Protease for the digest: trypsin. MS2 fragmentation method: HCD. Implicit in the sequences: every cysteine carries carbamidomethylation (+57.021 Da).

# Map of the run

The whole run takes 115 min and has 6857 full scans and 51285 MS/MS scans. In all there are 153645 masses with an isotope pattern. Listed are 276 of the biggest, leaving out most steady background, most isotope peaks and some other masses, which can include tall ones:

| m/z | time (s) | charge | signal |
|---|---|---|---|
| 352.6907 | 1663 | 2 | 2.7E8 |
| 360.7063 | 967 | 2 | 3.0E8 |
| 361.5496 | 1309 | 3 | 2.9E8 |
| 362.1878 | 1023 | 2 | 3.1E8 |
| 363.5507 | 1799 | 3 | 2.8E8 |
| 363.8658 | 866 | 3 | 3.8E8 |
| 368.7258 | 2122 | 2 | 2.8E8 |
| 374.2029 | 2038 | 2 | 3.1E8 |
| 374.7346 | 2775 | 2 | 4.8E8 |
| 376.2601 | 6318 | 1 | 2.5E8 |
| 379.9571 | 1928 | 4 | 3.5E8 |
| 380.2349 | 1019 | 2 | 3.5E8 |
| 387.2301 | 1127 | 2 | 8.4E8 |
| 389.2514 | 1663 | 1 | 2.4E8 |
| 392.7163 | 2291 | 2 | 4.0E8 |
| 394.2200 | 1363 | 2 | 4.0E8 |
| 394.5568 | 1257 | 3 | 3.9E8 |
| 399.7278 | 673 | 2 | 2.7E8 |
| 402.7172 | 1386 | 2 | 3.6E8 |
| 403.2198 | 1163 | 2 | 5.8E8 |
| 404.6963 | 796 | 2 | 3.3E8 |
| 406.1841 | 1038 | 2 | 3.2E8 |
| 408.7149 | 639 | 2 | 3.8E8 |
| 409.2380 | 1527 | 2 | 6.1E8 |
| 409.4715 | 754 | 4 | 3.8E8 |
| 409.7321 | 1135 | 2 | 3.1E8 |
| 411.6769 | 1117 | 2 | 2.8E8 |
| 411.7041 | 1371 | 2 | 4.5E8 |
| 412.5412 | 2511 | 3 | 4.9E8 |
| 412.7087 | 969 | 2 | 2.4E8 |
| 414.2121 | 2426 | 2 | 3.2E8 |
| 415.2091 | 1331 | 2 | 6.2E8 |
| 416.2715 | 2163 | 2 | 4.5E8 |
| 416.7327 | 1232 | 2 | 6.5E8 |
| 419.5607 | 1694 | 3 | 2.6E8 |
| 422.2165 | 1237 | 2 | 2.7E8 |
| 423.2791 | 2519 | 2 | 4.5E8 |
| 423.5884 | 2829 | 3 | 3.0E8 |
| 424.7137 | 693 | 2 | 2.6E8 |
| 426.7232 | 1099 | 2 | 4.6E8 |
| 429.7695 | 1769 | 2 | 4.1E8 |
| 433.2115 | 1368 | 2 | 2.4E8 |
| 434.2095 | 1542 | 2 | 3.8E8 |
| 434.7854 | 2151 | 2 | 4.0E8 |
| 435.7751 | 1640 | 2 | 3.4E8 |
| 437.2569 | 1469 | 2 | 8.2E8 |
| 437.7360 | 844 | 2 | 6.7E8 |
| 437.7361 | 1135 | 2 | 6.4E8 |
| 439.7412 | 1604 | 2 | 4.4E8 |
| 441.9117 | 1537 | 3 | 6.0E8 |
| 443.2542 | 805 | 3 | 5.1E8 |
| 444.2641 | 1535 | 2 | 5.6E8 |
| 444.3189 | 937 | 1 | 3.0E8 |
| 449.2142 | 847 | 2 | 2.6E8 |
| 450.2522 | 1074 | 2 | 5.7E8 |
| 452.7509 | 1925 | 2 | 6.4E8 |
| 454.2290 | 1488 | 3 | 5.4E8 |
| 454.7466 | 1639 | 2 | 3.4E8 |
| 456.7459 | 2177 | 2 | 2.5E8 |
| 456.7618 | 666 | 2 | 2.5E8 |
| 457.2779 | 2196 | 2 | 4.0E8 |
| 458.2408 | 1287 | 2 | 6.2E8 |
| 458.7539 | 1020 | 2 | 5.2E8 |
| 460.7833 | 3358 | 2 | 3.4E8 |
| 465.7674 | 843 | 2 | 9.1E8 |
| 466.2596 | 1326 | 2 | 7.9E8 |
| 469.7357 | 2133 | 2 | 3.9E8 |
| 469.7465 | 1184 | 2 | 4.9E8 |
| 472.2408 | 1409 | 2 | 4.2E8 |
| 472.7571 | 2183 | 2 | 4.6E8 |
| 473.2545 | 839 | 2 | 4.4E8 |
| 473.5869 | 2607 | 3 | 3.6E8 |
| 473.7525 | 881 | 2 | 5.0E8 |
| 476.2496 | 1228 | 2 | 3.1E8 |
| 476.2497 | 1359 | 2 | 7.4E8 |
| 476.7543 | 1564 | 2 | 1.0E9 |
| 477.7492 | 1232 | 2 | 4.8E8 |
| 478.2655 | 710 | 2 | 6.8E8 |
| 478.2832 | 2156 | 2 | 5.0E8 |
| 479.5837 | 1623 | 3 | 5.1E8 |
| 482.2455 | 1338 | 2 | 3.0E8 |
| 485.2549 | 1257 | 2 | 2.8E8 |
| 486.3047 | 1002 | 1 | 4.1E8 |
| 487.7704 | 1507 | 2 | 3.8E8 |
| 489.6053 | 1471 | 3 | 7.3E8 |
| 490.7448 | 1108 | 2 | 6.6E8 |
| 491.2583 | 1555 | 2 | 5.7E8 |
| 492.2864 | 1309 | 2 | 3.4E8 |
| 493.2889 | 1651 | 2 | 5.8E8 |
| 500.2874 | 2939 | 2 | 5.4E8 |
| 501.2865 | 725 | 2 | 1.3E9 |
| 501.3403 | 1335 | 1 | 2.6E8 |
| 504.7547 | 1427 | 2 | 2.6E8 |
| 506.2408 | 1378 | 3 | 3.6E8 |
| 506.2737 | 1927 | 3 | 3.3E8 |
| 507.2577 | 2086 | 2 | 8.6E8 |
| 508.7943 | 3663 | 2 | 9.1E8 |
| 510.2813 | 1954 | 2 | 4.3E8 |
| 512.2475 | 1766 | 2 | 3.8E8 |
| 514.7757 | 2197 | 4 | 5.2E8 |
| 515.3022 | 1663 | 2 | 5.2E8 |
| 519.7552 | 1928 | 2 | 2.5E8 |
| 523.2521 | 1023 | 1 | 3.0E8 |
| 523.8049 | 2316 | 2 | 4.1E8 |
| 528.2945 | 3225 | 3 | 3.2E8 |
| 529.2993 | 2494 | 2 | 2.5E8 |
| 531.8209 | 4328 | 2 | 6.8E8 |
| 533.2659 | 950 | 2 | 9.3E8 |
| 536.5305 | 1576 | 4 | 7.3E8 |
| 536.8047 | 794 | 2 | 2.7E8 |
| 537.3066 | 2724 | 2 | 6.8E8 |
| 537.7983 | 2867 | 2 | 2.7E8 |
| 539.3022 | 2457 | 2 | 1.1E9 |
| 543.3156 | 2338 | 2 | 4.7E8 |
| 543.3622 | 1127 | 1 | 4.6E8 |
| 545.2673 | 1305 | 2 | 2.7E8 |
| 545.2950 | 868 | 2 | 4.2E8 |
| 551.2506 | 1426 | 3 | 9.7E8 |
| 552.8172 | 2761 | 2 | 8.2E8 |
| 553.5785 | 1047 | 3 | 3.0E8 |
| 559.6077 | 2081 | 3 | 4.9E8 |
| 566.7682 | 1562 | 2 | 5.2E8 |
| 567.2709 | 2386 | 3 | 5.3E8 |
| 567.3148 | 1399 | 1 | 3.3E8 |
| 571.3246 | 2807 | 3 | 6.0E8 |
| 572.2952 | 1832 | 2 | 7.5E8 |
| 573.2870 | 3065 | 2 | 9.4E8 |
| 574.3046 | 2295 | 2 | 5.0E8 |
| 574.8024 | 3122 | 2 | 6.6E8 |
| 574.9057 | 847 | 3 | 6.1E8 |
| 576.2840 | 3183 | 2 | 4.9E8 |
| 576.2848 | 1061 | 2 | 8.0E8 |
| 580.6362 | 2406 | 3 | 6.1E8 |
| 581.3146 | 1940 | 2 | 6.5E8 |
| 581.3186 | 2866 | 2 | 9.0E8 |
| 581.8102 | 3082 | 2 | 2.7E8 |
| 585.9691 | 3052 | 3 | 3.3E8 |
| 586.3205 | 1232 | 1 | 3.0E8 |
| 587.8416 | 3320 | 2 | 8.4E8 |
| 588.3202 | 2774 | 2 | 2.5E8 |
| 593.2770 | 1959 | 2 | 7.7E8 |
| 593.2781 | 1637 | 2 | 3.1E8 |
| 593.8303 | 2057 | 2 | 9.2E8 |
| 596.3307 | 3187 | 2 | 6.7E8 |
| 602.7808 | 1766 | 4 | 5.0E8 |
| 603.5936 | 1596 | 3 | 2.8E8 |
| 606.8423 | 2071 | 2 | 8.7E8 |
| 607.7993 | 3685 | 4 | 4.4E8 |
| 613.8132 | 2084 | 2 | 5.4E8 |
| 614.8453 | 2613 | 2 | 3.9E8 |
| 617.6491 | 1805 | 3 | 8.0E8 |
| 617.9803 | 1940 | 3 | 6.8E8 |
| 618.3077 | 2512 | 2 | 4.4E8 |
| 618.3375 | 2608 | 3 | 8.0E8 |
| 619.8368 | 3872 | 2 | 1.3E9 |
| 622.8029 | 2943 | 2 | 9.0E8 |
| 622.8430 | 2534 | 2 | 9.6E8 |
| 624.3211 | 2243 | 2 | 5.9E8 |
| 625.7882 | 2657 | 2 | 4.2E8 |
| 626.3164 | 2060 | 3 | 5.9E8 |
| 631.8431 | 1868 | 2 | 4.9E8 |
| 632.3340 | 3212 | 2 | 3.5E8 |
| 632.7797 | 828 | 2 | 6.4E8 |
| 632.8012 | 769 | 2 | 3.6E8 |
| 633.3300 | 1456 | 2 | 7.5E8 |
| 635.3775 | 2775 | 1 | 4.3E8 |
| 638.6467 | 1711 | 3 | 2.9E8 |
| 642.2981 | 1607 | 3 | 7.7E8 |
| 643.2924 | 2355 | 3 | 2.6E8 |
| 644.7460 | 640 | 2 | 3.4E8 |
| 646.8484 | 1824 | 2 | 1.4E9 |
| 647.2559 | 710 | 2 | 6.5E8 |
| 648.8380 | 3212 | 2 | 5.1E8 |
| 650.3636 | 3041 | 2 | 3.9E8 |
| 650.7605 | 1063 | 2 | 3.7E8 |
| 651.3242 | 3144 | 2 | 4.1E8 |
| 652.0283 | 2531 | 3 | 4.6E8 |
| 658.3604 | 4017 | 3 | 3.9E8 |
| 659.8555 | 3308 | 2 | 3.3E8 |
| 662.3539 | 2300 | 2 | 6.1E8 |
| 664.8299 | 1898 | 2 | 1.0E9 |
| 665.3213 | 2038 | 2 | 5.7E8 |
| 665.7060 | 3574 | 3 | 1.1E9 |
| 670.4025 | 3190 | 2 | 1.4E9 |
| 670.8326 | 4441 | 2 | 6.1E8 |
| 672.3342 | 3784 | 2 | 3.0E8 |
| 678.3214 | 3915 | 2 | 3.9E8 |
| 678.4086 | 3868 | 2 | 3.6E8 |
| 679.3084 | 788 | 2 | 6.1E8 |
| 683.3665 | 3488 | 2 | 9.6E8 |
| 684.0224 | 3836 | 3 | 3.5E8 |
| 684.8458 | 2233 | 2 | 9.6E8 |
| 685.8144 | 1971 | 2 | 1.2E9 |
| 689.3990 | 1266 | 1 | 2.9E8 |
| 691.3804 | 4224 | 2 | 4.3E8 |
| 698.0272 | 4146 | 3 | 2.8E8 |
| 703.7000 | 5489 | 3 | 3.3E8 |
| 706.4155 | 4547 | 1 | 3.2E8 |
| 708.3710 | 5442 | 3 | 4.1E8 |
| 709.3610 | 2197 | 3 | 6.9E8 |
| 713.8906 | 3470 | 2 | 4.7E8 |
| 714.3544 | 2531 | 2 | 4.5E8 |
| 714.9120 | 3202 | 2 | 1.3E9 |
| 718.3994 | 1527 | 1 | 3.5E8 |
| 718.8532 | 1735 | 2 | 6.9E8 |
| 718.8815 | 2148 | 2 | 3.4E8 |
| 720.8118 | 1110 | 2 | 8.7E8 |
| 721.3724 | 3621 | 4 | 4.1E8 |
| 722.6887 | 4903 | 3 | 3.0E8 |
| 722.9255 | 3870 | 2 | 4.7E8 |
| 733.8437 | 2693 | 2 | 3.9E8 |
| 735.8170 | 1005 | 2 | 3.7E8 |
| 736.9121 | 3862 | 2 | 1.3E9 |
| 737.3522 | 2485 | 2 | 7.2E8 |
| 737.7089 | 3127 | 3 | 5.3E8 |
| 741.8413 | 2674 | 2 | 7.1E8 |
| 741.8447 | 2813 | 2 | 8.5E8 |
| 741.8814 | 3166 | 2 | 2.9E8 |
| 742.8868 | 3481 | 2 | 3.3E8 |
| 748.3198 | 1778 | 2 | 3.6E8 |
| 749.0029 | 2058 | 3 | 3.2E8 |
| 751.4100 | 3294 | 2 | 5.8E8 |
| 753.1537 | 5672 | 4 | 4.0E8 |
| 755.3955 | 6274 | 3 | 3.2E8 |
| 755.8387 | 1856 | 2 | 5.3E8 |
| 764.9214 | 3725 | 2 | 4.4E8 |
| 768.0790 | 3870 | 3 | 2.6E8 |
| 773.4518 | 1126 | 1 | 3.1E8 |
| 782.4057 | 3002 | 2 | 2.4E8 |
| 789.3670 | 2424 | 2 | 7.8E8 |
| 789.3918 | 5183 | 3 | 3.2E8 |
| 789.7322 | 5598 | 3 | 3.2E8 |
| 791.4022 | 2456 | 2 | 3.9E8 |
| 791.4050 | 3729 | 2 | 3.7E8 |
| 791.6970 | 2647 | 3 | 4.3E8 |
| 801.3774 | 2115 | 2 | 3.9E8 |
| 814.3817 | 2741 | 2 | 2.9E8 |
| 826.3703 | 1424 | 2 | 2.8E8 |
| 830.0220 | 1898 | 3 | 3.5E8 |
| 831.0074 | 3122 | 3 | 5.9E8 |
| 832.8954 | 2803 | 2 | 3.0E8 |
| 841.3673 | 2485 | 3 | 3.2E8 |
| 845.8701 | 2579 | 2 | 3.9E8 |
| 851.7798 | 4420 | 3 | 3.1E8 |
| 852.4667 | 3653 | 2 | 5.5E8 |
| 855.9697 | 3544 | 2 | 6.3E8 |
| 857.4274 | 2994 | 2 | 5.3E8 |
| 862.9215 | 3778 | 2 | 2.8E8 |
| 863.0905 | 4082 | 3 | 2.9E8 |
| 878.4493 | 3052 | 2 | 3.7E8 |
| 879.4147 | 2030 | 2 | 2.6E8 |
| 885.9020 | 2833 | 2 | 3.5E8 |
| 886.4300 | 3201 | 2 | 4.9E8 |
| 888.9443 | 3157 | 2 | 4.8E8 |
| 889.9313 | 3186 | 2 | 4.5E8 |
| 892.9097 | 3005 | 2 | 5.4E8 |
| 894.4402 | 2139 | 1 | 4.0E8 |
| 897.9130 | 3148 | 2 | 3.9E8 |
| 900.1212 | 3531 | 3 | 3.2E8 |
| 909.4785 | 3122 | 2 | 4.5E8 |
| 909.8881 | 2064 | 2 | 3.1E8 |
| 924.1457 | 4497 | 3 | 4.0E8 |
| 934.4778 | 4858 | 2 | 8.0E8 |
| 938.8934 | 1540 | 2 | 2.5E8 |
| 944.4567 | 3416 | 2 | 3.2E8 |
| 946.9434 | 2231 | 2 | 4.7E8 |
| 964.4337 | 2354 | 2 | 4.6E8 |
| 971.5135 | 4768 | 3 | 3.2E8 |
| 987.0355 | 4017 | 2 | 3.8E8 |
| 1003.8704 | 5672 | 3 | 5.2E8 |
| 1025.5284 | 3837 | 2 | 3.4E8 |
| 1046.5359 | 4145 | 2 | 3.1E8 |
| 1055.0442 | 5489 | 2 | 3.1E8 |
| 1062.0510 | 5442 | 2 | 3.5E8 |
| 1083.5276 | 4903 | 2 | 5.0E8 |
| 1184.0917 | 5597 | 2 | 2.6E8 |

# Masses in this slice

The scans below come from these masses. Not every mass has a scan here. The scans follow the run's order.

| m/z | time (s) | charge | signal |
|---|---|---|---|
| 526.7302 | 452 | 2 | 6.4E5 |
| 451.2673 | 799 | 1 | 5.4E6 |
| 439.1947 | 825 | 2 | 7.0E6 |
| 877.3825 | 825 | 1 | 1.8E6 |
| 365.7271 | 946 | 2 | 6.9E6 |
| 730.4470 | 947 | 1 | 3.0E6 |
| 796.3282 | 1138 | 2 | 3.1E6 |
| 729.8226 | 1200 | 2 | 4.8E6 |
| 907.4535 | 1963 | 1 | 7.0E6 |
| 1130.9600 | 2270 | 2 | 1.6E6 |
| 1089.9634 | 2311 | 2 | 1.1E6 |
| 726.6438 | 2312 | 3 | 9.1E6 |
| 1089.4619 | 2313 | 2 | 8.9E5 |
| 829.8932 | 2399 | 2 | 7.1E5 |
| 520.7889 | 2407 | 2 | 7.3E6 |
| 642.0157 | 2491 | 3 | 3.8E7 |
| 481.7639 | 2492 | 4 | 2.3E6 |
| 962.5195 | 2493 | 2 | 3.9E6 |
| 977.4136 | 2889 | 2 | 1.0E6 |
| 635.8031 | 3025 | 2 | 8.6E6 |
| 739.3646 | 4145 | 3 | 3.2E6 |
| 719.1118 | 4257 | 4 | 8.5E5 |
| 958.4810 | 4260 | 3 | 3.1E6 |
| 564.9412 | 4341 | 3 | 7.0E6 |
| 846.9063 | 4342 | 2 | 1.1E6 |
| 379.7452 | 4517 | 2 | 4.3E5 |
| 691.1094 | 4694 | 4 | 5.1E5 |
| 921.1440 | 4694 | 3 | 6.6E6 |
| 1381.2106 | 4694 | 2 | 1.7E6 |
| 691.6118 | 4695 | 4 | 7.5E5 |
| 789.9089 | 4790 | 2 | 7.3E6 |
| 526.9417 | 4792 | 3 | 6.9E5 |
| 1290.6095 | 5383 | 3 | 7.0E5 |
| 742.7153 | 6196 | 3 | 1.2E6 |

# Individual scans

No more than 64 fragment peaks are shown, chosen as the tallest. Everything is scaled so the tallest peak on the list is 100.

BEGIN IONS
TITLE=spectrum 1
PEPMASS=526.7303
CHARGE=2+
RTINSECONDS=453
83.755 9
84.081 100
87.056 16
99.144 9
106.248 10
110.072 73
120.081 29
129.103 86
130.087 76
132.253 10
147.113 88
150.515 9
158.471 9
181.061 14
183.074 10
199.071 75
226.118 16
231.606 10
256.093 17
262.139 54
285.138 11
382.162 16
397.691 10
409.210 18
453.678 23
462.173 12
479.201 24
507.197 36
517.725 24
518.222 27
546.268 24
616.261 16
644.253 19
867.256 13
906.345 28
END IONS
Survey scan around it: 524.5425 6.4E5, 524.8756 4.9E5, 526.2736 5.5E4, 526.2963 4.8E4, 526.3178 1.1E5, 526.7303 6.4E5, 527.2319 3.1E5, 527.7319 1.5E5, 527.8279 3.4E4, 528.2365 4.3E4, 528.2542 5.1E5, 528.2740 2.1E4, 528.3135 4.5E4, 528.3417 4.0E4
Peak identities: y1 147.113, y2 262.139, y3 409.210, y4 546.268, b2 199.071, b3 256.093, b5 507.197, b6 644.253, b8 906.345, b8 2+ 453.678, y1-H2O 129.103, y1-NH3 130.087, b2-H2O 181.061, a5 479.201, a6 616.261, parent-H2O 2+ 517.725, parent-NH3 2+ 518.222, HF internal 285.138, immonium K-NH3 84.081, immonium N 87.056, immonium H 110.072, immonium F 120.081
Proposed sequence: TN[Ammonia-loss]GNHHFDK (confidence 70%)

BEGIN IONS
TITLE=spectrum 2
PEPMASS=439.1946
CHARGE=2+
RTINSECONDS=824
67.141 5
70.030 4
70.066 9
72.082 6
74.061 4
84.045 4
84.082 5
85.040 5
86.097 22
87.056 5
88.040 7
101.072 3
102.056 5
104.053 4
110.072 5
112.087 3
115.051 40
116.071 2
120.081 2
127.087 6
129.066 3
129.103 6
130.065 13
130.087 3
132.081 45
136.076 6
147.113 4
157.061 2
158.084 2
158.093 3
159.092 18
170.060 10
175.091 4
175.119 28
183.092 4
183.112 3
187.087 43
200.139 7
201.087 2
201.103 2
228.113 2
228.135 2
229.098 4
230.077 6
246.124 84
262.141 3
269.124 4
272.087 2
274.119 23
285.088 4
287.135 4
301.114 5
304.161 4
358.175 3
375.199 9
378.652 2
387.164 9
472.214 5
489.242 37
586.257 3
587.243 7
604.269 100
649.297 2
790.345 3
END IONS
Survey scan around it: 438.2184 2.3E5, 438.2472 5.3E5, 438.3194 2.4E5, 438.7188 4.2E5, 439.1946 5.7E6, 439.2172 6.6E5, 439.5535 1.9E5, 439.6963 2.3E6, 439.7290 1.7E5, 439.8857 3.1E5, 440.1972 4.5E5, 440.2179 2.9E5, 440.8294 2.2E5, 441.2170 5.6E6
Peak identities: y1 175.119, y2 304.161, y3 375.199, y4 489.242, y5 604.269, y6 790.345, b2 274.119, y1-NH3 158.093, y2-NH3 287.135, y3-NH3 358.175, y4-NH3 472.214, y5-H2O 586.257, y5-NH3 587.243, y6-NH3 2+ 387.164, a2 246.124, AE internal 201.087, DN internal 230.077, DNA internal 301.114, immonium E-H2O 84.045, immonium N 87.056, immonium D 88.040, immonium E 102.056, immonium R-NH3 112.087, immonium W 159.092
Proposed sequence: SWDNAER (confidence 99%)

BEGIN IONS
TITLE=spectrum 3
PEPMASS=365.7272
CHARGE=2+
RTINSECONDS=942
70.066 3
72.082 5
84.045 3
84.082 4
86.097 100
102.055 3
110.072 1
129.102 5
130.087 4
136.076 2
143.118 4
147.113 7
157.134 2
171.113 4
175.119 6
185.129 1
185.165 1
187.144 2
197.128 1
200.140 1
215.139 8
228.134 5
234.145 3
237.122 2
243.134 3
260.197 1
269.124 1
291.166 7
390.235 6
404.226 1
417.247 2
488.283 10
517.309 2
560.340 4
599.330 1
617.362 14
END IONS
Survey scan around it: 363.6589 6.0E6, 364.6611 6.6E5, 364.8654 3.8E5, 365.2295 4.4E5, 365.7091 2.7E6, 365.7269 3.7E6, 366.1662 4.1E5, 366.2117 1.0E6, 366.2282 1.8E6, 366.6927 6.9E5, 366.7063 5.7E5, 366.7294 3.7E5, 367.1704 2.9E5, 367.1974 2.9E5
Peak identities: y1 147.113, y2 234.145, y3 291.166, y4 390.235, y6 560.340, y7 617.362, b2 171.113, b3 228.134, y1-H2O 129.102, y1-NH3 130.087, a2 143.118, a3 200.140, immonium V 72.082, immonium K-NH3 84.082, immonium L/I 86.097
Proposed sequence: LGGIVGSK (confidence 99%)

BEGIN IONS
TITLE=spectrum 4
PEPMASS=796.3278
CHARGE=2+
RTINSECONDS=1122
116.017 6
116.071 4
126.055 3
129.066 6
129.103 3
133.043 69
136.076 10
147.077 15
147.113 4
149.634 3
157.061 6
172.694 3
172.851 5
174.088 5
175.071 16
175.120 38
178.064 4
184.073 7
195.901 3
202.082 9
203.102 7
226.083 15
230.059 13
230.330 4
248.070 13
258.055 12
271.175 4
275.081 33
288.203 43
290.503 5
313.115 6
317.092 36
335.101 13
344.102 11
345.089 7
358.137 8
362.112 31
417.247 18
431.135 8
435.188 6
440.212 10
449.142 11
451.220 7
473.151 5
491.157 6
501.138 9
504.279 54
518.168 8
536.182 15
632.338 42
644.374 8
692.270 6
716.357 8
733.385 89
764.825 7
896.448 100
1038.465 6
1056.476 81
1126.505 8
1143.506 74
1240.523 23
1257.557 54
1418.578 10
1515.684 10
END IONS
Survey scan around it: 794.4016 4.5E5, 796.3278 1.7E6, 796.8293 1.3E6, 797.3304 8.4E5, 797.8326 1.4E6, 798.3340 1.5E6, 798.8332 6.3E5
Peak identities: y1 175.120, y2 288.203, y3 417.247, y4 504.279, y5 632.338, y6 733.385, y7 896.448, y8 1056.476, y9 1143.506, y10 1257.557, b2 175.071, b3 335.101, b4 449.142, b5 536.182, y2-NH3 271.175, y6-NH3 716.357, y7-NH3 2+ 440.212, y8-H2O 1038.465, y10-NH3 1240.523, b2-H2O 157.061, b3-H2O 317.092, b4-H2O 431.135, b5-H2O 518.168, a2 147.077, NS-CO internal 174.088, NS-H2O internal 184.073, NS internal 202.082, SC-H2O internal 230.059, SC internal 248.070, CN internal 275.081, SCN-H2O internal 344.102, SCN internal 362.112, immonium C(cam) 133.043, immonium Y 136.076
Proposed sequence: SSCNSCYTQSELR (confidence 99%)

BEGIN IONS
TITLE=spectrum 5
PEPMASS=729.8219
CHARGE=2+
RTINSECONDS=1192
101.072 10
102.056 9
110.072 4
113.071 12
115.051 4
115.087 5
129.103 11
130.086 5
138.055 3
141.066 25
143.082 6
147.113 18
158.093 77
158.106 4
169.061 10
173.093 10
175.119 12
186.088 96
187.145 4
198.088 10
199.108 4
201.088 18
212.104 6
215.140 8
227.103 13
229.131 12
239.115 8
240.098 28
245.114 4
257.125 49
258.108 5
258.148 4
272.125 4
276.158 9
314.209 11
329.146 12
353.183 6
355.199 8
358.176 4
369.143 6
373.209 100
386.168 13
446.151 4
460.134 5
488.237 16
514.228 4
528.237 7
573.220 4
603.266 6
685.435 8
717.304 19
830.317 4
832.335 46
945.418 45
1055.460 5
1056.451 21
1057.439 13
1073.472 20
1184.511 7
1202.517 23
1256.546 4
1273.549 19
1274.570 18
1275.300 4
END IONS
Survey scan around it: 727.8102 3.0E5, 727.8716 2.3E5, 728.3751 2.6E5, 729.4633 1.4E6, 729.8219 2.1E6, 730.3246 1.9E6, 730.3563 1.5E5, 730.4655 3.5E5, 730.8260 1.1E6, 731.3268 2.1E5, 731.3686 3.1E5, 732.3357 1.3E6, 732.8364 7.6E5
Peak identities: y1 147.113, y2 276.158, y3 373.209, y4 488.237, y5 603.266, y6 717.304, y7 832.335, y8 945.418, y9 1073.472, y10 1202.517, y11 1273.549, b2 186.088, b3 257.125, b4 386.168, b5 514.228, y1-H2O 129.103, y1-NH3 130.086, y2-H2O 258.148, y3-H2O 355.199, y9-H2O 1055.460, y9-NH3 1056.451, y9-H2O 2+ 528.237, y10-H2O 1184.511, y11-NH3 1256.546, b2-NH3 169.061, b3-H2O 239.115, b3-NH3 240.098, b4-NH3 369.143, a2 158.093, a3 229.131, a4 358.176, AA-CO internal 115.087, AA internal 143.082, AE-CO internal 173.093, PE-CO internal 199.108, AE internal 201.088, PE internal 227.103, EQ internal 258.108, AAE internal 272.125, AEQ internal 329.146, DNDD internal 460.134, immonium Q 101.072, immonium E 102.056
Proposed sequence: NAAEQLDNDDPEK (confidence 99%)

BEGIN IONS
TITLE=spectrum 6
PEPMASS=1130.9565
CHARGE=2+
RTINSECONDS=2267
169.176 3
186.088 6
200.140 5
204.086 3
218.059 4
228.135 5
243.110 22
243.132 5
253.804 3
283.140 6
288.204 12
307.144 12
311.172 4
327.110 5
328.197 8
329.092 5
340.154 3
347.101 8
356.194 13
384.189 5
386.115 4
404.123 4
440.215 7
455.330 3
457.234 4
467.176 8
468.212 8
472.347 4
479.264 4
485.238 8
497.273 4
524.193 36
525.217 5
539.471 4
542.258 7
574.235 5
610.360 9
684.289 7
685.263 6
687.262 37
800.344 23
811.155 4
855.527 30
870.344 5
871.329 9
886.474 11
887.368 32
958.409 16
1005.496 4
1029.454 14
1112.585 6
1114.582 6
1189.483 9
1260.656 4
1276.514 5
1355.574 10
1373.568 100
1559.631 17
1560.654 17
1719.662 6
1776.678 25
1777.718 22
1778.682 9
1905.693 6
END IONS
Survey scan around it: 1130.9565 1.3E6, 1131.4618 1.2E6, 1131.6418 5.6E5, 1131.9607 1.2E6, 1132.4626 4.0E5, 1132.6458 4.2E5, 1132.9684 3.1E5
Peak identities: y2 307.144, y3 467.176, y4 524.193, y5 687.262, y6 800.344, y8 958.409, y9 1029.454, y10 1189.483, y11 1276.514, y12 1373.568, y14 1559.631, y15 1719.662, y16 1776.678, b3 243.110, b4 356.194, b5 485.238, b6 542.258, b5-NH3 468.212, b7-NH3 685.263, b9-H2O 870.344, b9-NH3 871.329, b18-NH3 1777.718, a4 328.197, AN internal 186.088, NL-CO internal 200.140, GC internal 218.059, NL internal 228.135, EGC-H2O internal 329.092, EGC internal 347.101, EGCG internal 404.123
Proposed sequence: GANLEGCGEPSCAASLYGCCK (confidence 99%)

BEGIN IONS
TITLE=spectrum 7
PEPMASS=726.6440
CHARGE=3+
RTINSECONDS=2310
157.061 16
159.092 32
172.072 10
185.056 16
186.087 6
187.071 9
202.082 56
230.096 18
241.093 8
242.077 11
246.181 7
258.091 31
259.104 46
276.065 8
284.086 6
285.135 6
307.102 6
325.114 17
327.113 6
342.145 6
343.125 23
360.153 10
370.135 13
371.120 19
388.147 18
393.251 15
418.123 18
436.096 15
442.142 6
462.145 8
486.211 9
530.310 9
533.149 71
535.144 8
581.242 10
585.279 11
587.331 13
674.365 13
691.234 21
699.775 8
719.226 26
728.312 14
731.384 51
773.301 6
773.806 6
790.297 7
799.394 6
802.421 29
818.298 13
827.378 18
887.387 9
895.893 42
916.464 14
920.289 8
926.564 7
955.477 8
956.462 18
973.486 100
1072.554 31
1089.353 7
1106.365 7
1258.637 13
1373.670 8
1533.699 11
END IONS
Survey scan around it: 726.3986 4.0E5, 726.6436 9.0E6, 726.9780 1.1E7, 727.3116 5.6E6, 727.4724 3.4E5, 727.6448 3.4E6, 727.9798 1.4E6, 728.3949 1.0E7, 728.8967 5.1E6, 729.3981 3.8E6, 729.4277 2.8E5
Peak identities: y2 246.181, y3 393.251, y4 530.310, y5 587.331, y6 674.365, y7 731.384, y8 802.421, y9 916.464, y10 973.486, y11 1072.554, y12 1258.637, y13 1373.670, y14 1533.699, y16 2+ 895.893, b2 202.082, b3 259.104, b4 388.147, b8 920.289, b9 1106.365, y10-H2O 955.477, y10-NH3 956.462, y16-NH3 2+ 887.387, b2-NH3 185.056, b3-H2O 241.093, b3-NH3 242.077, b4-H2O 370.135, b4-NH3 371.120, a4 360.153, NG internal 172.072, NA internal 186.087, GE internal 187.071, PC-CO internal 230.096, PC internal 258.091, CD internal 276.065, HF internal 285.135, PCC internal 418.123, CCD internal 436.096, CDW internal 462.145, PCCD internal 533.149, PCCDW internal 719.226, PCCDWV internal 818.298, immonium W 159.092
Proposed sequence: SNGEPCCDWVGNAGSGHFVK (confidence 99%)

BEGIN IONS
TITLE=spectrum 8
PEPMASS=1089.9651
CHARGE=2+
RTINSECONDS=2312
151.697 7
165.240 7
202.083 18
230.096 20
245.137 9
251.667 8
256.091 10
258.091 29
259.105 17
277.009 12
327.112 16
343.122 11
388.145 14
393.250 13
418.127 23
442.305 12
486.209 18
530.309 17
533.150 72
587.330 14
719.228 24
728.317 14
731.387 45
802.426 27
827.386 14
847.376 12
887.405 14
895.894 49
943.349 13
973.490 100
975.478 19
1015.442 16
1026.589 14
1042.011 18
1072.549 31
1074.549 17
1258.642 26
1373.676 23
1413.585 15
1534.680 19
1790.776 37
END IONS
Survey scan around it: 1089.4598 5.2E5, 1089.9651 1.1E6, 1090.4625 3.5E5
Peak identities: y3 393.250, y4 530.309, y5 587.330, y7 731.387, y8 802.426, y10 973.490, y11 1072.549, y12 1258.642, y13 1373.676, y15 2+ 847.376, y16 1790.776, y16 2+ 895.894, b2 202.083, b3 259.105, b4 388.145, PC-CO internal 230.096, PC internal 258.091, PCCD internal 533.150, PCCDW internal 719.228
Proposed sequence: SNGEPCCDWVGNAGSGHFVK isolated at M+1 (confidence 99%)

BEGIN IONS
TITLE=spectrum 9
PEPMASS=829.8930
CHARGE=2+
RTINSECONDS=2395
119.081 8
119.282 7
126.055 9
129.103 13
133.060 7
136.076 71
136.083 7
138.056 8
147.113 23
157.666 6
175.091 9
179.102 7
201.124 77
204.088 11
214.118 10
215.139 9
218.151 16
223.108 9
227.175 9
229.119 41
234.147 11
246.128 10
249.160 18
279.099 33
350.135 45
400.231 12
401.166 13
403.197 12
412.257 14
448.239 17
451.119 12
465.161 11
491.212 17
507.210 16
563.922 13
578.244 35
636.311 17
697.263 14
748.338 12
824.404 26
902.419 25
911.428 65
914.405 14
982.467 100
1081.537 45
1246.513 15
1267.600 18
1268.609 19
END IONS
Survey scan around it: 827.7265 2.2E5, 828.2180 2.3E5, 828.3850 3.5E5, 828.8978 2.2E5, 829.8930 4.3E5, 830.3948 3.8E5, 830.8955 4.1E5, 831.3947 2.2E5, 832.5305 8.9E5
Peak identities: y1 147.113, y2 218.151, y4 448.239, y6 636.311, y8 824.404, y9 911.428, y10 982.467, y11 1081.537, y13 1267.600, b2 229.119, b4 507.210, b5 578.244, b7 748.338, y1-H2O 129.103, a2 201.124, YD internal 279.099, YDA internal 350.135, immonium Y 136.076, y13 isotope 1268.609
Proposed sequence: DIYDAVASTSSTTEAK (confidence 99%)

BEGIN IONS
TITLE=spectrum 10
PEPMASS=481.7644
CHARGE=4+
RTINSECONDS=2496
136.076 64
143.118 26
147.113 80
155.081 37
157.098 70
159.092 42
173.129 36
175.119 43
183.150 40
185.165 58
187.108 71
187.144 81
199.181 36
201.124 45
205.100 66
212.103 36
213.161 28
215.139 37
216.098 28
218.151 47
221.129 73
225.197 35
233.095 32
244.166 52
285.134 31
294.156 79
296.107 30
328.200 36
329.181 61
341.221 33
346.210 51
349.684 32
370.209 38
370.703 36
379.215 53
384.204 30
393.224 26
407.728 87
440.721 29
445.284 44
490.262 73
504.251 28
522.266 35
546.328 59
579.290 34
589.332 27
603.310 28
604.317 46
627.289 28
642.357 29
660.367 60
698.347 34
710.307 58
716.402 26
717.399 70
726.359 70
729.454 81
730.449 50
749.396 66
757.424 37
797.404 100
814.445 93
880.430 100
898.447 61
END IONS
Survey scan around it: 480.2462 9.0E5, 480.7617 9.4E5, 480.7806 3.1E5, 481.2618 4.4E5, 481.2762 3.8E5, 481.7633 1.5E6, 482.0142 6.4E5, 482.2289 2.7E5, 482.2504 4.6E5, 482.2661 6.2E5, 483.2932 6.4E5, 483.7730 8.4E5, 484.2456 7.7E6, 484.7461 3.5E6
Peak identities: y1 147.113, y2 218.151, y3 346.210, y4 445.284, y5 546.328, y6 660.367, y7 757.424, y7 2+ 379.215, y8 814.445, y8 2+ 407.728, b2 157.098, b3 294.156, b4 393.224, b5 522.266, b6 579.290, b7 726.359, b8 797.404, b9 898.447, y2-NH3 201.124, y3-H2O 328.200, y3-NH3 329.181, y6-H2O 642.357, y7-H2O 2+ 370.209, y7-NH3 2+ 370.703, b5-H2O 504.251, b9-H2O 880.430, b9-H2O 2+ 440.721, GP internal 155.081, IV-CO internal 185.165, TI-CO internal 187.144, GF internal 205.100, PN internal 212.103, IV internal 213.161, TI internal 215.139, NT internal 216.098
Proposed sequence: VGHVEGFATIVGPNTVQAK (confidence 99%)

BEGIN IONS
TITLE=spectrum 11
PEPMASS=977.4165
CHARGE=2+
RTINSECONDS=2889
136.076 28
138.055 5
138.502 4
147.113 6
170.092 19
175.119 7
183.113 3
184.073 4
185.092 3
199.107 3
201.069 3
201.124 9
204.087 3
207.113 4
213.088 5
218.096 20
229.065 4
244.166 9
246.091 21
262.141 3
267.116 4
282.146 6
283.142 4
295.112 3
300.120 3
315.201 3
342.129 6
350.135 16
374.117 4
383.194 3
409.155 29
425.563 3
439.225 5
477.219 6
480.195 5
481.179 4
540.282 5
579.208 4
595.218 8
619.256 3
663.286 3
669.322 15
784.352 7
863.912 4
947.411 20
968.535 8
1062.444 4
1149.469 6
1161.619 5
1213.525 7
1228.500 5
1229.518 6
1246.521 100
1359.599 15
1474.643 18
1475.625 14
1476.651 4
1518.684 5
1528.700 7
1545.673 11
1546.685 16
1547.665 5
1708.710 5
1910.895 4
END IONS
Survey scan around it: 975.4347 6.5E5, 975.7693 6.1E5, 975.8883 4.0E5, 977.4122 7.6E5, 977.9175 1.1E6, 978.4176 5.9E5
Peak identities: y1 175.119, y3 439.225, y4 540.282, y5 669.322, y6 784.352, y7 947.411, y8 1062.444, y9 1149.469, y10 1246.521, y11 1359.599, y12 1474.643, y13 1545.673, y14 1708.710, b2 246.091, b3 409.155, b4 480.195, b5 595.218, y10-H2O 1228.500, y10-NH3 1229.518, b2-NH3 229.065, a2 218.096, PS internal 185.092, MY-CO internal 267.116, MY internal 295.112, PSD internal 300.120, YAD internal 350.135, MYAD internal 481.179, immonium Y 136.076, y13 isotope 1546.685
Proposed sequence: NMYADLPSDYDETYTR (confidence 99%)

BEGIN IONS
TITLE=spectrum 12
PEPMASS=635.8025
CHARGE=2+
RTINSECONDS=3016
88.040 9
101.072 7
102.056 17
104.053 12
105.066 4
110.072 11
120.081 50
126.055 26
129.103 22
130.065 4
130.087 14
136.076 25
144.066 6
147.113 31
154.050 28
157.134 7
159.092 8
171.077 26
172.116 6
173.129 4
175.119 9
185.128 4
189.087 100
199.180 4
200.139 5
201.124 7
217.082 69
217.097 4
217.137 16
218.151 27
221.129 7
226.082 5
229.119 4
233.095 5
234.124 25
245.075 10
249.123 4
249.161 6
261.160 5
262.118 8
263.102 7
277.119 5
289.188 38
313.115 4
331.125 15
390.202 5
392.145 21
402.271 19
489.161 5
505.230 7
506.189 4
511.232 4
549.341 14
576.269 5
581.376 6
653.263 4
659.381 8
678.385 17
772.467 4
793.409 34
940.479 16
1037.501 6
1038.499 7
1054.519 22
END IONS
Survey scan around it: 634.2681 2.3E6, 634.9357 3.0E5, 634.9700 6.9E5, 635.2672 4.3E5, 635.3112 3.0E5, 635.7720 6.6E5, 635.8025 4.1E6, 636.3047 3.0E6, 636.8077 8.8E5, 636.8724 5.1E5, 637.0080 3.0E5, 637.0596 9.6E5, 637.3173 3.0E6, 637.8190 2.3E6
Peak identities: y1 147.113, y2 218.151, y3 289.188, y4 402.271, y5 549.341, y6 678.385, y7 793.409, y8 940.479, y9 1054.519, b2 217.082, b3 331.125, y1-H2O 129.103, y1-NH3 130.087, y2-H2O 200.139, y2-NH3 201.124, y9-NH3 1037.501, b3-H2O 313.115, a2 189.087, LA-CO internal 157.134, LA internal 185.128, NF-CO internal 234.124, DE internal 245.075, EF-CO internal 249.123, FL internal 261.160, NF internal 262.118, FD internal 263.102, EF internal 277.119, EFL internal 390.202, FDE internal 392.145, DEFL internal 505.230, ENFD internal 506.189, immonium D 88.040, immonium E 102.056, immonium F 120.081, y9-NH3 isotope 1038.499
Proposed sequence: SENFDEFLAAK (confidence 99%)

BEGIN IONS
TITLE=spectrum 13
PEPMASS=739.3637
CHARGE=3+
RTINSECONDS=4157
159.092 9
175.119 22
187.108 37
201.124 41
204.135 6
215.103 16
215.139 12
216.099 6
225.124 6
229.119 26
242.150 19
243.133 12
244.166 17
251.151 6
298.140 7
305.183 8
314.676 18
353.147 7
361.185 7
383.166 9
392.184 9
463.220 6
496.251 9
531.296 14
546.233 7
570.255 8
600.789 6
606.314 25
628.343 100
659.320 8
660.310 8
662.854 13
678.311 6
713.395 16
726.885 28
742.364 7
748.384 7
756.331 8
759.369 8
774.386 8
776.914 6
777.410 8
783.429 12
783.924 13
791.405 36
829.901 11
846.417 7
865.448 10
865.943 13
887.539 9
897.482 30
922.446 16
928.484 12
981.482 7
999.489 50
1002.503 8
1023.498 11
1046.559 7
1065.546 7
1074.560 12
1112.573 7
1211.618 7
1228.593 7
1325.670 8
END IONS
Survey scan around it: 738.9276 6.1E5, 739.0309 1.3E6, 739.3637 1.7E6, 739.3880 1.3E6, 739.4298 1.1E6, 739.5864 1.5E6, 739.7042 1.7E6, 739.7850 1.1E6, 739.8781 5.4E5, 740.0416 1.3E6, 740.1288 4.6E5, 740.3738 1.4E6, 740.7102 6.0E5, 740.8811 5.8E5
Peak identities: no assignments
Proposed sequence: no reliable match

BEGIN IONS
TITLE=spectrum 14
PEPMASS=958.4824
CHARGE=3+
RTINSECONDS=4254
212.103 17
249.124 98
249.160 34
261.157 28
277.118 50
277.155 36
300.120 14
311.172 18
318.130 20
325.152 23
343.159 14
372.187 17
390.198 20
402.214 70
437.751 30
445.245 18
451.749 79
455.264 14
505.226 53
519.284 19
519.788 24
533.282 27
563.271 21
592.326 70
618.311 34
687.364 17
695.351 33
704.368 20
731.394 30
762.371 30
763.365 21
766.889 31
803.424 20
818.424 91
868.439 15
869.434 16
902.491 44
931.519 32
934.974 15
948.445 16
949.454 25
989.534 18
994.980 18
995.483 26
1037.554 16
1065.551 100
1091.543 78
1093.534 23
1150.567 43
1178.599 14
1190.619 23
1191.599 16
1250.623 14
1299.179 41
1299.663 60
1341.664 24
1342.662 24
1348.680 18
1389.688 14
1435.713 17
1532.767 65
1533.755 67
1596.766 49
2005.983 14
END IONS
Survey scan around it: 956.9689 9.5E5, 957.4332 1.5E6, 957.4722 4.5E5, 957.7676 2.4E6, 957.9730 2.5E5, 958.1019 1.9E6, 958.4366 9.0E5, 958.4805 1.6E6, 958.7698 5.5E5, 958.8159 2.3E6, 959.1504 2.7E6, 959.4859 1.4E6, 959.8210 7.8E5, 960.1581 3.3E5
Peak identities: y2 261.157, y3 390.198, y4 505.226, y5 618.311, y6 731.394, y7 818.424, y8 931.519, y9 1091.543, y10 1190.619, y12 1348.680, y13 1435.713, y14 1532.767, y14 2+ 766.889, y18 2005.983, y22 2+ 1250.623, y23 2+ 1299.179, b2 277.118, b7 868.439, b10 1178.599, b11 1341.664, b13 2+ 763.365, y3-H2O 372.187, y18-NH3 2+ 994.980, a2 249.124, PN internal 212.103, PNV internal 311.172, PSGT internal 343.159, PPLF internal 455.264, PPLFH internal 592.326, y18-NH3 2+ isotope 995.483, b11 isotope 1342.662
Proposed sequence: FEPPLFHPNVYPSGTVCLSLLDENK (confidence 99%)

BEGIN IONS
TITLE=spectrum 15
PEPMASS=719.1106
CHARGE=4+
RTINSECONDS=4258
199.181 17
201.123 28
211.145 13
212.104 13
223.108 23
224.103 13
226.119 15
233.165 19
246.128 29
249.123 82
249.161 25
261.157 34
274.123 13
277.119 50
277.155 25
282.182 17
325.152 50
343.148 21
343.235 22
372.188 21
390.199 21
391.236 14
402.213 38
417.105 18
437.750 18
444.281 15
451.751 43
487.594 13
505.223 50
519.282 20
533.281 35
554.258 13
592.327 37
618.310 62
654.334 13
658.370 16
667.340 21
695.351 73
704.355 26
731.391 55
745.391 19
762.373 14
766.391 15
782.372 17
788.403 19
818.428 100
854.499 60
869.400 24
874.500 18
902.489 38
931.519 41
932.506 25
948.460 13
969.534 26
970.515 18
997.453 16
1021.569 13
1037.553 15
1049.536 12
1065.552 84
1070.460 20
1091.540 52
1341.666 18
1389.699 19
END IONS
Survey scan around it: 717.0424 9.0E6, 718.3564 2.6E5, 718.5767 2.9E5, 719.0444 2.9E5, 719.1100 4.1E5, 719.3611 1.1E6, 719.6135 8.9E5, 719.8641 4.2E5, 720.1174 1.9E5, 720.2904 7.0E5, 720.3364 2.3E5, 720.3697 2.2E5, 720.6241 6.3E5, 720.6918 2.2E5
Same neutral mass as scan 14, in a different charge state and at about the same time. The peaks in common include that scan's b11, y2, y3, y4, y5, y7, y8 and y9.
Peak identities: y2 261.157, y3 390.199, y4 505.223, y5 618.310, y7 818.428, y8 931.519, y9 1091.540, b2 277.119, b11 1341.666, y3-H2O 372.188, a2 249.123, PPLFH internal 592.327
Proposed sequence: FEPPLFHPNVYPSGTVCLSLLDENK (confidence 90%)

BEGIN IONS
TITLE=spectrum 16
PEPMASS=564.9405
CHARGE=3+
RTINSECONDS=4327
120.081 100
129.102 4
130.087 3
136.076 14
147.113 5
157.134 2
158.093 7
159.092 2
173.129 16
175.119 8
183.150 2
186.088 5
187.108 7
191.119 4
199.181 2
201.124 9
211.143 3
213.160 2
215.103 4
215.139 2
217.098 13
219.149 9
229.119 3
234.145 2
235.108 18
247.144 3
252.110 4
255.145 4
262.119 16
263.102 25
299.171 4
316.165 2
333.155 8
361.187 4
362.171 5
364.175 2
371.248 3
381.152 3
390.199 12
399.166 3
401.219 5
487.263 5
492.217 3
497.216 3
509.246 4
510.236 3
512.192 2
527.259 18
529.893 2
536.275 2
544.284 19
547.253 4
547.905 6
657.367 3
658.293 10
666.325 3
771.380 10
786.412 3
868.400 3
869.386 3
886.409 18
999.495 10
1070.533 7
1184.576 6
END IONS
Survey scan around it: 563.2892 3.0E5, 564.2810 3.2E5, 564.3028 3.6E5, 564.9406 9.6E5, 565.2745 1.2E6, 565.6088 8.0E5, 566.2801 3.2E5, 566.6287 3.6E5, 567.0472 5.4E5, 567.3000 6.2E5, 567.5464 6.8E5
Peak identities: y1 147.113, y3 390.199, y4 527.259, y5 658.293, y6 771.380, y7 886.409, y8 999.495, y9 1070.533, y10 1184.576, y11 2+ 666.325, b2 263.102, b3 362.171, b4 509.246, y1-H2O 129.102, y1-NH3 130.087, y4-NH3 510.236, y7-H2O 868.400, y7-NH3 869.386, a2 235.108, NA-CO internal 158.093, NA internal 186.088, DV-CO internal 187.108, LD-CO internal 201.124, DV internal 215.103, VF-CO internal 219.149, LD internal 229.119, VF internal 247.144, HN internal 252.110, FN internal 262.119, NAL internal 299.171, FNA internal 333.155, VFN internal 361.187, HNE internal 381.152, DLMH internal 497.216, MHNE internal 512.192, immonium F 120.081
Proposed sequence: FDVFNALDLMHNEK (confidence 99%)

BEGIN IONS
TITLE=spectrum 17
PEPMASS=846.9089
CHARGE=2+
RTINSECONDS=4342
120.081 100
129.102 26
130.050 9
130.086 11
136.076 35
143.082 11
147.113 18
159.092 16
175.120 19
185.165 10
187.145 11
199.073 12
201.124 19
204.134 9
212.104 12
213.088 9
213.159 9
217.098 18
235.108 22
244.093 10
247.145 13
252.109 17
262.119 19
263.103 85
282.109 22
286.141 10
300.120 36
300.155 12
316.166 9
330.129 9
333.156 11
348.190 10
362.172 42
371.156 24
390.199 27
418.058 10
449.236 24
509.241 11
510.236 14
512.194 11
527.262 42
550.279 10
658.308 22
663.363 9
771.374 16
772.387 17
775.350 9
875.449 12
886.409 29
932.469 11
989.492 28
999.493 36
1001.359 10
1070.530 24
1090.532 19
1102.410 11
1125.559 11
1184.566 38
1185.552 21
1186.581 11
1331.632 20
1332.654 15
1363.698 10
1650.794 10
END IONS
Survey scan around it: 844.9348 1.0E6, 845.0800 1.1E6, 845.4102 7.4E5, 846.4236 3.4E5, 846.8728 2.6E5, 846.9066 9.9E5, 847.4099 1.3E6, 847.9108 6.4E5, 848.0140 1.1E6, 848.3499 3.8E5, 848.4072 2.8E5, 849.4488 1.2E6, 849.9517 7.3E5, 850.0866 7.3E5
Same neutral mass as scan 16, at another charge and at about the same time. Shared peaks include that scan's y3, y4, y5, y6, y7, y8, y9 and y10.
Peak identities: y1 147.113, y3 390.199, y4 527.262, y5 658.308, y6 771.374, y7 886.409, y8 999.493, y9 1070.530, y10 1184.566, y11 1331.632, b2 263.103, b3 362.172, b4 509.241, y1-H2O 129.102, y1-NH3 130.086, y4-NH3 510.236, a2 235.108, NE internal 244.093, VF internal 247.145, HN internal 252.109, FN internal 262.119, ALD internal 300.155, FNA internal 333.156, MHNE internal 512.194, immonium F 120.081
Proposed sequence: FDVFNALDLMHNEK (confidence 99%)

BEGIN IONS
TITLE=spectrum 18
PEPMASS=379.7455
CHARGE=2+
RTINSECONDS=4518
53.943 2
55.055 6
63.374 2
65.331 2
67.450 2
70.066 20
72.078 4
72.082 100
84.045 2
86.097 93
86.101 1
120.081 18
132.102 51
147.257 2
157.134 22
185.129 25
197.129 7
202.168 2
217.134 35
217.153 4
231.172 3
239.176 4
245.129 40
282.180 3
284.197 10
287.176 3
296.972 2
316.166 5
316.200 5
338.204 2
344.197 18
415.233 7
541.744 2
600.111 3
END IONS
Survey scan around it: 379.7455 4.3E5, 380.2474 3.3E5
Peak identities: y1 132.102, y2 231.172, b2 185.129, b3 284.197, a2 157.134, VP internal 197.129, PF-CO internal 217.134, PF internal 245.129, VPF internal 344.197, immonium P 70.066, immonium V 72.082, immonium L/I 86.097, immonium F 120.081
Proposed sequence: AIVPFVL (confidence 70%) / ALVPFVL (confidence 5%)

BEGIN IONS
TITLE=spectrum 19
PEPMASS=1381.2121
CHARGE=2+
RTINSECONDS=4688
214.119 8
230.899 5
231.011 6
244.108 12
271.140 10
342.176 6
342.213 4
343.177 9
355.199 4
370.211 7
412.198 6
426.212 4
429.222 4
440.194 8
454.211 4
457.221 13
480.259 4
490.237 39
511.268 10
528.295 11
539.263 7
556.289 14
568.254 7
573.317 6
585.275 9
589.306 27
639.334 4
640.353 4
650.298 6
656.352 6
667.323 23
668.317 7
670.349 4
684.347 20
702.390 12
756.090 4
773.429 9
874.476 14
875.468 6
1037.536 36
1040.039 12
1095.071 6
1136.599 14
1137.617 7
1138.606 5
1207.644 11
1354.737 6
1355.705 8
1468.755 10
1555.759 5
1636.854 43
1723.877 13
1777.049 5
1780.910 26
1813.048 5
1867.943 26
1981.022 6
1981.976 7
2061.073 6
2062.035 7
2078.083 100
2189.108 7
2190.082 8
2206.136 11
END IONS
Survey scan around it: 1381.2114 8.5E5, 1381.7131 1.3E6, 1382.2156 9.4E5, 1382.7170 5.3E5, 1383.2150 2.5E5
Peak identities: y5 490.237, y6 589.306, y7 702.390, y8 773.429, y9 874.476, y10 1037.536, y11 1136.599, y12 1207.644, y14 1468.755, y16 1636.854, y17 1723.877, y18 1780.910, y19 1867.943, y20 1981.022, y21 2078.083, y22 2206.136, b2 244.108, b3 343.177, b4 457.221, b5 556.289, b6 684.347, y22-NH3 2189.108, b4-NH3 440.194, b5-NH3 539.263, b6-NH3 667.323, a4 429.222, a5 528.295, a6 656.352, VN internal 214.119, GVN internal 271.140, NVQ internal 342.176, PLSG internal 355.199, GVNV internal 370.211
Proposed sequence: WGVNVQPLSGSPANFAVYTAIVGSNGR (confidence 99%)

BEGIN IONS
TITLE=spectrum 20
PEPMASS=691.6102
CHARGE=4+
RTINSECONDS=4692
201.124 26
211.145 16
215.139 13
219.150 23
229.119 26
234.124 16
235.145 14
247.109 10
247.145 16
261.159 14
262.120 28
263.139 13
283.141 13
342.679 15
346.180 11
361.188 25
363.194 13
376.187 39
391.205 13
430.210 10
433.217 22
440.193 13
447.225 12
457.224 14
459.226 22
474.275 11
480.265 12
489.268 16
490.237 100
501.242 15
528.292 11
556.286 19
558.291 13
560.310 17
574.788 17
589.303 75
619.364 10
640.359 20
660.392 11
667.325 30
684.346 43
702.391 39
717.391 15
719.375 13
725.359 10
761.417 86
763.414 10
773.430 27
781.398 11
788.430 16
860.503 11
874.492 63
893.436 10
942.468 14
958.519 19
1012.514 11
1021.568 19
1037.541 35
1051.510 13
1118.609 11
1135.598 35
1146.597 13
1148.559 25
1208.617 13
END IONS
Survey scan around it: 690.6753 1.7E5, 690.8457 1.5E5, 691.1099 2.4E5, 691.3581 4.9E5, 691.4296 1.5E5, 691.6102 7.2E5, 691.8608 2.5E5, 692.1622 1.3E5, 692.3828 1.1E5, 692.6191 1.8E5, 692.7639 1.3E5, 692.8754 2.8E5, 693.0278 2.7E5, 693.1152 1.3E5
Peak identities: y3 346.180, y4 433.217, y5 490.237, y6 589.303, y7 702.391, y8 773.430, y10 1037.541, b4 457.224, b5 556.286, b6 684.346, b7 781.398, y11-H2O 1118.609, b4-NH3 440.193, b6-NH3 667.325, a5 528.292, PAN internal 283.141, PANF internal 430.210, PANFA internal 501.242
Proposed sequence: WGVNVQPLSGSPANFAVYTAIVGSNGR isolated at M+2 (confidence 90%)

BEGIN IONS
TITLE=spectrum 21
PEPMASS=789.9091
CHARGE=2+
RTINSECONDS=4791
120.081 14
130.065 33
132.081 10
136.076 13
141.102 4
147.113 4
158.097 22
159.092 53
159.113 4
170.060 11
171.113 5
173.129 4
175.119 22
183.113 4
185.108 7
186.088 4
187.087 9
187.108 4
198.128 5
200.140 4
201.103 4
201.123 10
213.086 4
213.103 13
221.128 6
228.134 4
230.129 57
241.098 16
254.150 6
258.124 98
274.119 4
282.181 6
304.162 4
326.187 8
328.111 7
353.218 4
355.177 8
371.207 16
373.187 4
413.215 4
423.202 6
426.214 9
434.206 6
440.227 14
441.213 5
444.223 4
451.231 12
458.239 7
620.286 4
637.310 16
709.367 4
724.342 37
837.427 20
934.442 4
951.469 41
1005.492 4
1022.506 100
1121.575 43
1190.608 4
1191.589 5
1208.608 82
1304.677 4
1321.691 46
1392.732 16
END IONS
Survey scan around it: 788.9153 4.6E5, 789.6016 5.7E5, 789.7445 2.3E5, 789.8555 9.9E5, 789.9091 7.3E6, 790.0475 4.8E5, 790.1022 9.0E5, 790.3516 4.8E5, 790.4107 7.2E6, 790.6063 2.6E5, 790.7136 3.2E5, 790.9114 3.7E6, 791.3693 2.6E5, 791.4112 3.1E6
Peak identities: y1 175.119, y2 304.162, y3 451.231, y4 637.310, y5 724.342, y6 837.427, y7 951.469, y8 1022.506, y9 1121.575, y10 1208.608, y11 1321.691, y12 1392.732, b2 258.124, b3 371.207, b4 458.239, y3-NH3 434.206, y4-NH3 620.286, y7-NH3 934.442, y10-NH3 1191.589, b4-H2O 440.227, a2 230.129, SV-CO internal 159.113, VA internal 171.113, LS-CO internal 173.129, LS-H2O internal 183.113, AN internal 186.088, SV internal 187.108, NL-CO internal 200.140, LS internal 201.123, NL internal 228.134, SW internal 274.119, immonium F 120.081, immonium W 159.092
Proposed sequence: WALSVANLSWFER (confidence 99%)

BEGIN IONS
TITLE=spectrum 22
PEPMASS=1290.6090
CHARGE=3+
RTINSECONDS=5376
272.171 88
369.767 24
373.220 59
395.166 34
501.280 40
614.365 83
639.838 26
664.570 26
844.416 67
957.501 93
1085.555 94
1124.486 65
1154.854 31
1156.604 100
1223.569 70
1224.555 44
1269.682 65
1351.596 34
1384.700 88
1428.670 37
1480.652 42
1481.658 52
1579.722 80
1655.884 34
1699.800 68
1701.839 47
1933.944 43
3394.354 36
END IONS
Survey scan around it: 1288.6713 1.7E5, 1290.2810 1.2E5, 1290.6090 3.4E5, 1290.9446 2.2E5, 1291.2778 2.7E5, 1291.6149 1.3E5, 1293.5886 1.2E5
Peak identities: y2 272.171, y3 373.220, y4 501.280, y5 614.365, y7 844.416, y8 957.501, y9 1085.555, y10 1156.604, y11 1269.682, y12 1384.700, y15 1699.800, y17 1933.944, b3 395.166, b10 1124.486, b11 1223.569, b12 1351.596, b13 1480.652, b14 1579.722, b13 isotope 1481.658
Proposed sequence: EHQLEATEDAVQEVLNESFDAEDLAQLDDLQTPR isolated at M+1 (confidence 95%)

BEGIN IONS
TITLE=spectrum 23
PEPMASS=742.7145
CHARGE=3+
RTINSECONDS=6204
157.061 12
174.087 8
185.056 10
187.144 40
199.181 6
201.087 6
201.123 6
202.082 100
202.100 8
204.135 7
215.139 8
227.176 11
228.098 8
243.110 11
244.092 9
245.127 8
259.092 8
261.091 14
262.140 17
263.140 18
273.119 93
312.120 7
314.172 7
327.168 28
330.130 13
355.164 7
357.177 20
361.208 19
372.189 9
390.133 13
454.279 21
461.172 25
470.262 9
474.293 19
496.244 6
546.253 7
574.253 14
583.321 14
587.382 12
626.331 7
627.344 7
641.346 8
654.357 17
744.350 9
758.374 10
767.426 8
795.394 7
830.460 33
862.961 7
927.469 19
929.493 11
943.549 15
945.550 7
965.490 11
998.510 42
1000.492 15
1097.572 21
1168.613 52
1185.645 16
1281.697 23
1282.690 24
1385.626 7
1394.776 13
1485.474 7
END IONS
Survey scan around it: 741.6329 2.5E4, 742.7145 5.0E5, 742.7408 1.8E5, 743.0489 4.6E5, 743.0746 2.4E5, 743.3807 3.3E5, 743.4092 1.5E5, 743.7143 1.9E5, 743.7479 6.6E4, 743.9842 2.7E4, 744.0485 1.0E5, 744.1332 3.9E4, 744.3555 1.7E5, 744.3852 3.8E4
Peak identities: y2 204.135, y4 454.279, y5 583.321, y6 654.357, y7 767.426, y8 927.469, y9 998.510, y10 1097.572, y11 1168.613, y12 1281.697, y12 2+ 641.346, y13 1394.776, b2 202.082, b3 273.119, b4 372.189, b2-NH3 185.056, b4-NH3 355.164, a2 174.087, a3 245.127, LL-CO internal 199.181, EA internal 201.087, LL internal 227.176, EE internal 259.092, ME internal 261.091, EEA-H2O internal 312.120, EAL internal 314.172, EEA internal 330.130, MEE internal 390.133, MEEA internal 461.172, y12 isotope 1282.690
Proposed sequence: SNAVMEEALLAVACLAEHLGK (confidence 99%)

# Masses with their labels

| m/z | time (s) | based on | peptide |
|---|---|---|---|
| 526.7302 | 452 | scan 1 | TN[Ammonia-loss]GNHHFDK (uncertain) |
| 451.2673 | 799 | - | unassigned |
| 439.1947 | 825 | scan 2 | SWDNAER |
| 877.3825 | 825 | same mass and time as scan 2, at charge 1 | SWDNAER |
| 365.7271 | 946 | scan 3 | LGGIVGSK |
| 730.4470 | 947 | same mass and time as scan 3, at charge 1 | LGGIVGSK |
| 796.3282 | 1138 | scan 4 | SSCNSCYTQSELR |
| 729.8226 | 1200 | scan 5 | NAAEQLDNDDPEK |
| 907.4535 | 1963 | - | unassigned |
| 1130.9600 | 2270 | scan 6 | GANLEGCGEPSCAASLYGCCK |
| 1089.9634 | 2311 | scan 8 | SNGEPCCDWVGNAGSGHFVK isolated at M+1 |
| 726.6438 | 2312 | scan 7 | SNGEPCCDWVGNAGSGHFVK |
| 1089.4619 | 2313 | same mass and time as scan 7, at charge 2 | SNGEPCCDWVGNAGSGHFVK |
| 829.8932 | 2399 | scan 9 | DIYDAVASTSSTTEAK |
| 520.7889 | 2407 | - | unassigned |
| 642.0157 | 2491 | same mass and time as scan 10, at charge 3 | VGHVEGFATIVGPNTVQAK |
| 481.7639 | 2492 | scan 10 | VGHVEGFATIVGPNTVQAK |
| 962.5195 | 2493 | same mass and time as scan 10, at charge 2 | VGHVEGFATIVGPNTVQAK |
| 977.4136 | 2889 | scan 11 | NMYADLPSDYDETYTR |
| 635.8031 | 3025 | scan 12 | SENFDEFLAAK |
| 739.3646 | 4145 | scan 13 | unassigned |
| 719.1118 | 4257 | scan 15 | FEPPLFHPNVYPSGTVCLSLLDENK |
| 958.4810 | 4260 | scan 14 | FEPPLFHPNVYPSGTVCLSLLDENK |
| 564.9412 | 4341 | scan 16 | FDVFNALDLMHNEK |
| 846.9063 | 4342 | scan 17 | FDVFNALDLMHNEK |
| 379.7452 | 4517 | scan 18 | AIVPFVL (uncertain) |
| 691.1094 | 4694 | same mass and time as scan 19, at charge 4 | WGVNVQPLSGSPANFAVYTAIVGSNGR |
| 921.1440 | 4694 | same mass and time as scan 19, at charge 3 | WGVNVQPLSGSPANFAVYTAIVGSNGR |
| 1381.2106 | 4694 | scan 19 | WGVNVQPLSGSPANFAVYTAIVGSNGR |
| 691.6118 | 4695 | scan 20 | WGVNVQPLSGSPANFAVYTAIVGSNGR isolated at M+2 |
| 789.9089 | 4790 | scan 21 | WALSVANLSWFER |
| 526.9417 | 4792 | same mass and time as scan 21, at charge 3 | WALSVANLSWFER |
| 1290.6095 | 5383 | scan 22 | EHQLEATEDAVQEVLNESFDAEDLAQLDDLQTPR isolated at M+1 |
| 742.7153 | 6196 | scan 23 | SNAVMEEALLAVACLAEHLGK |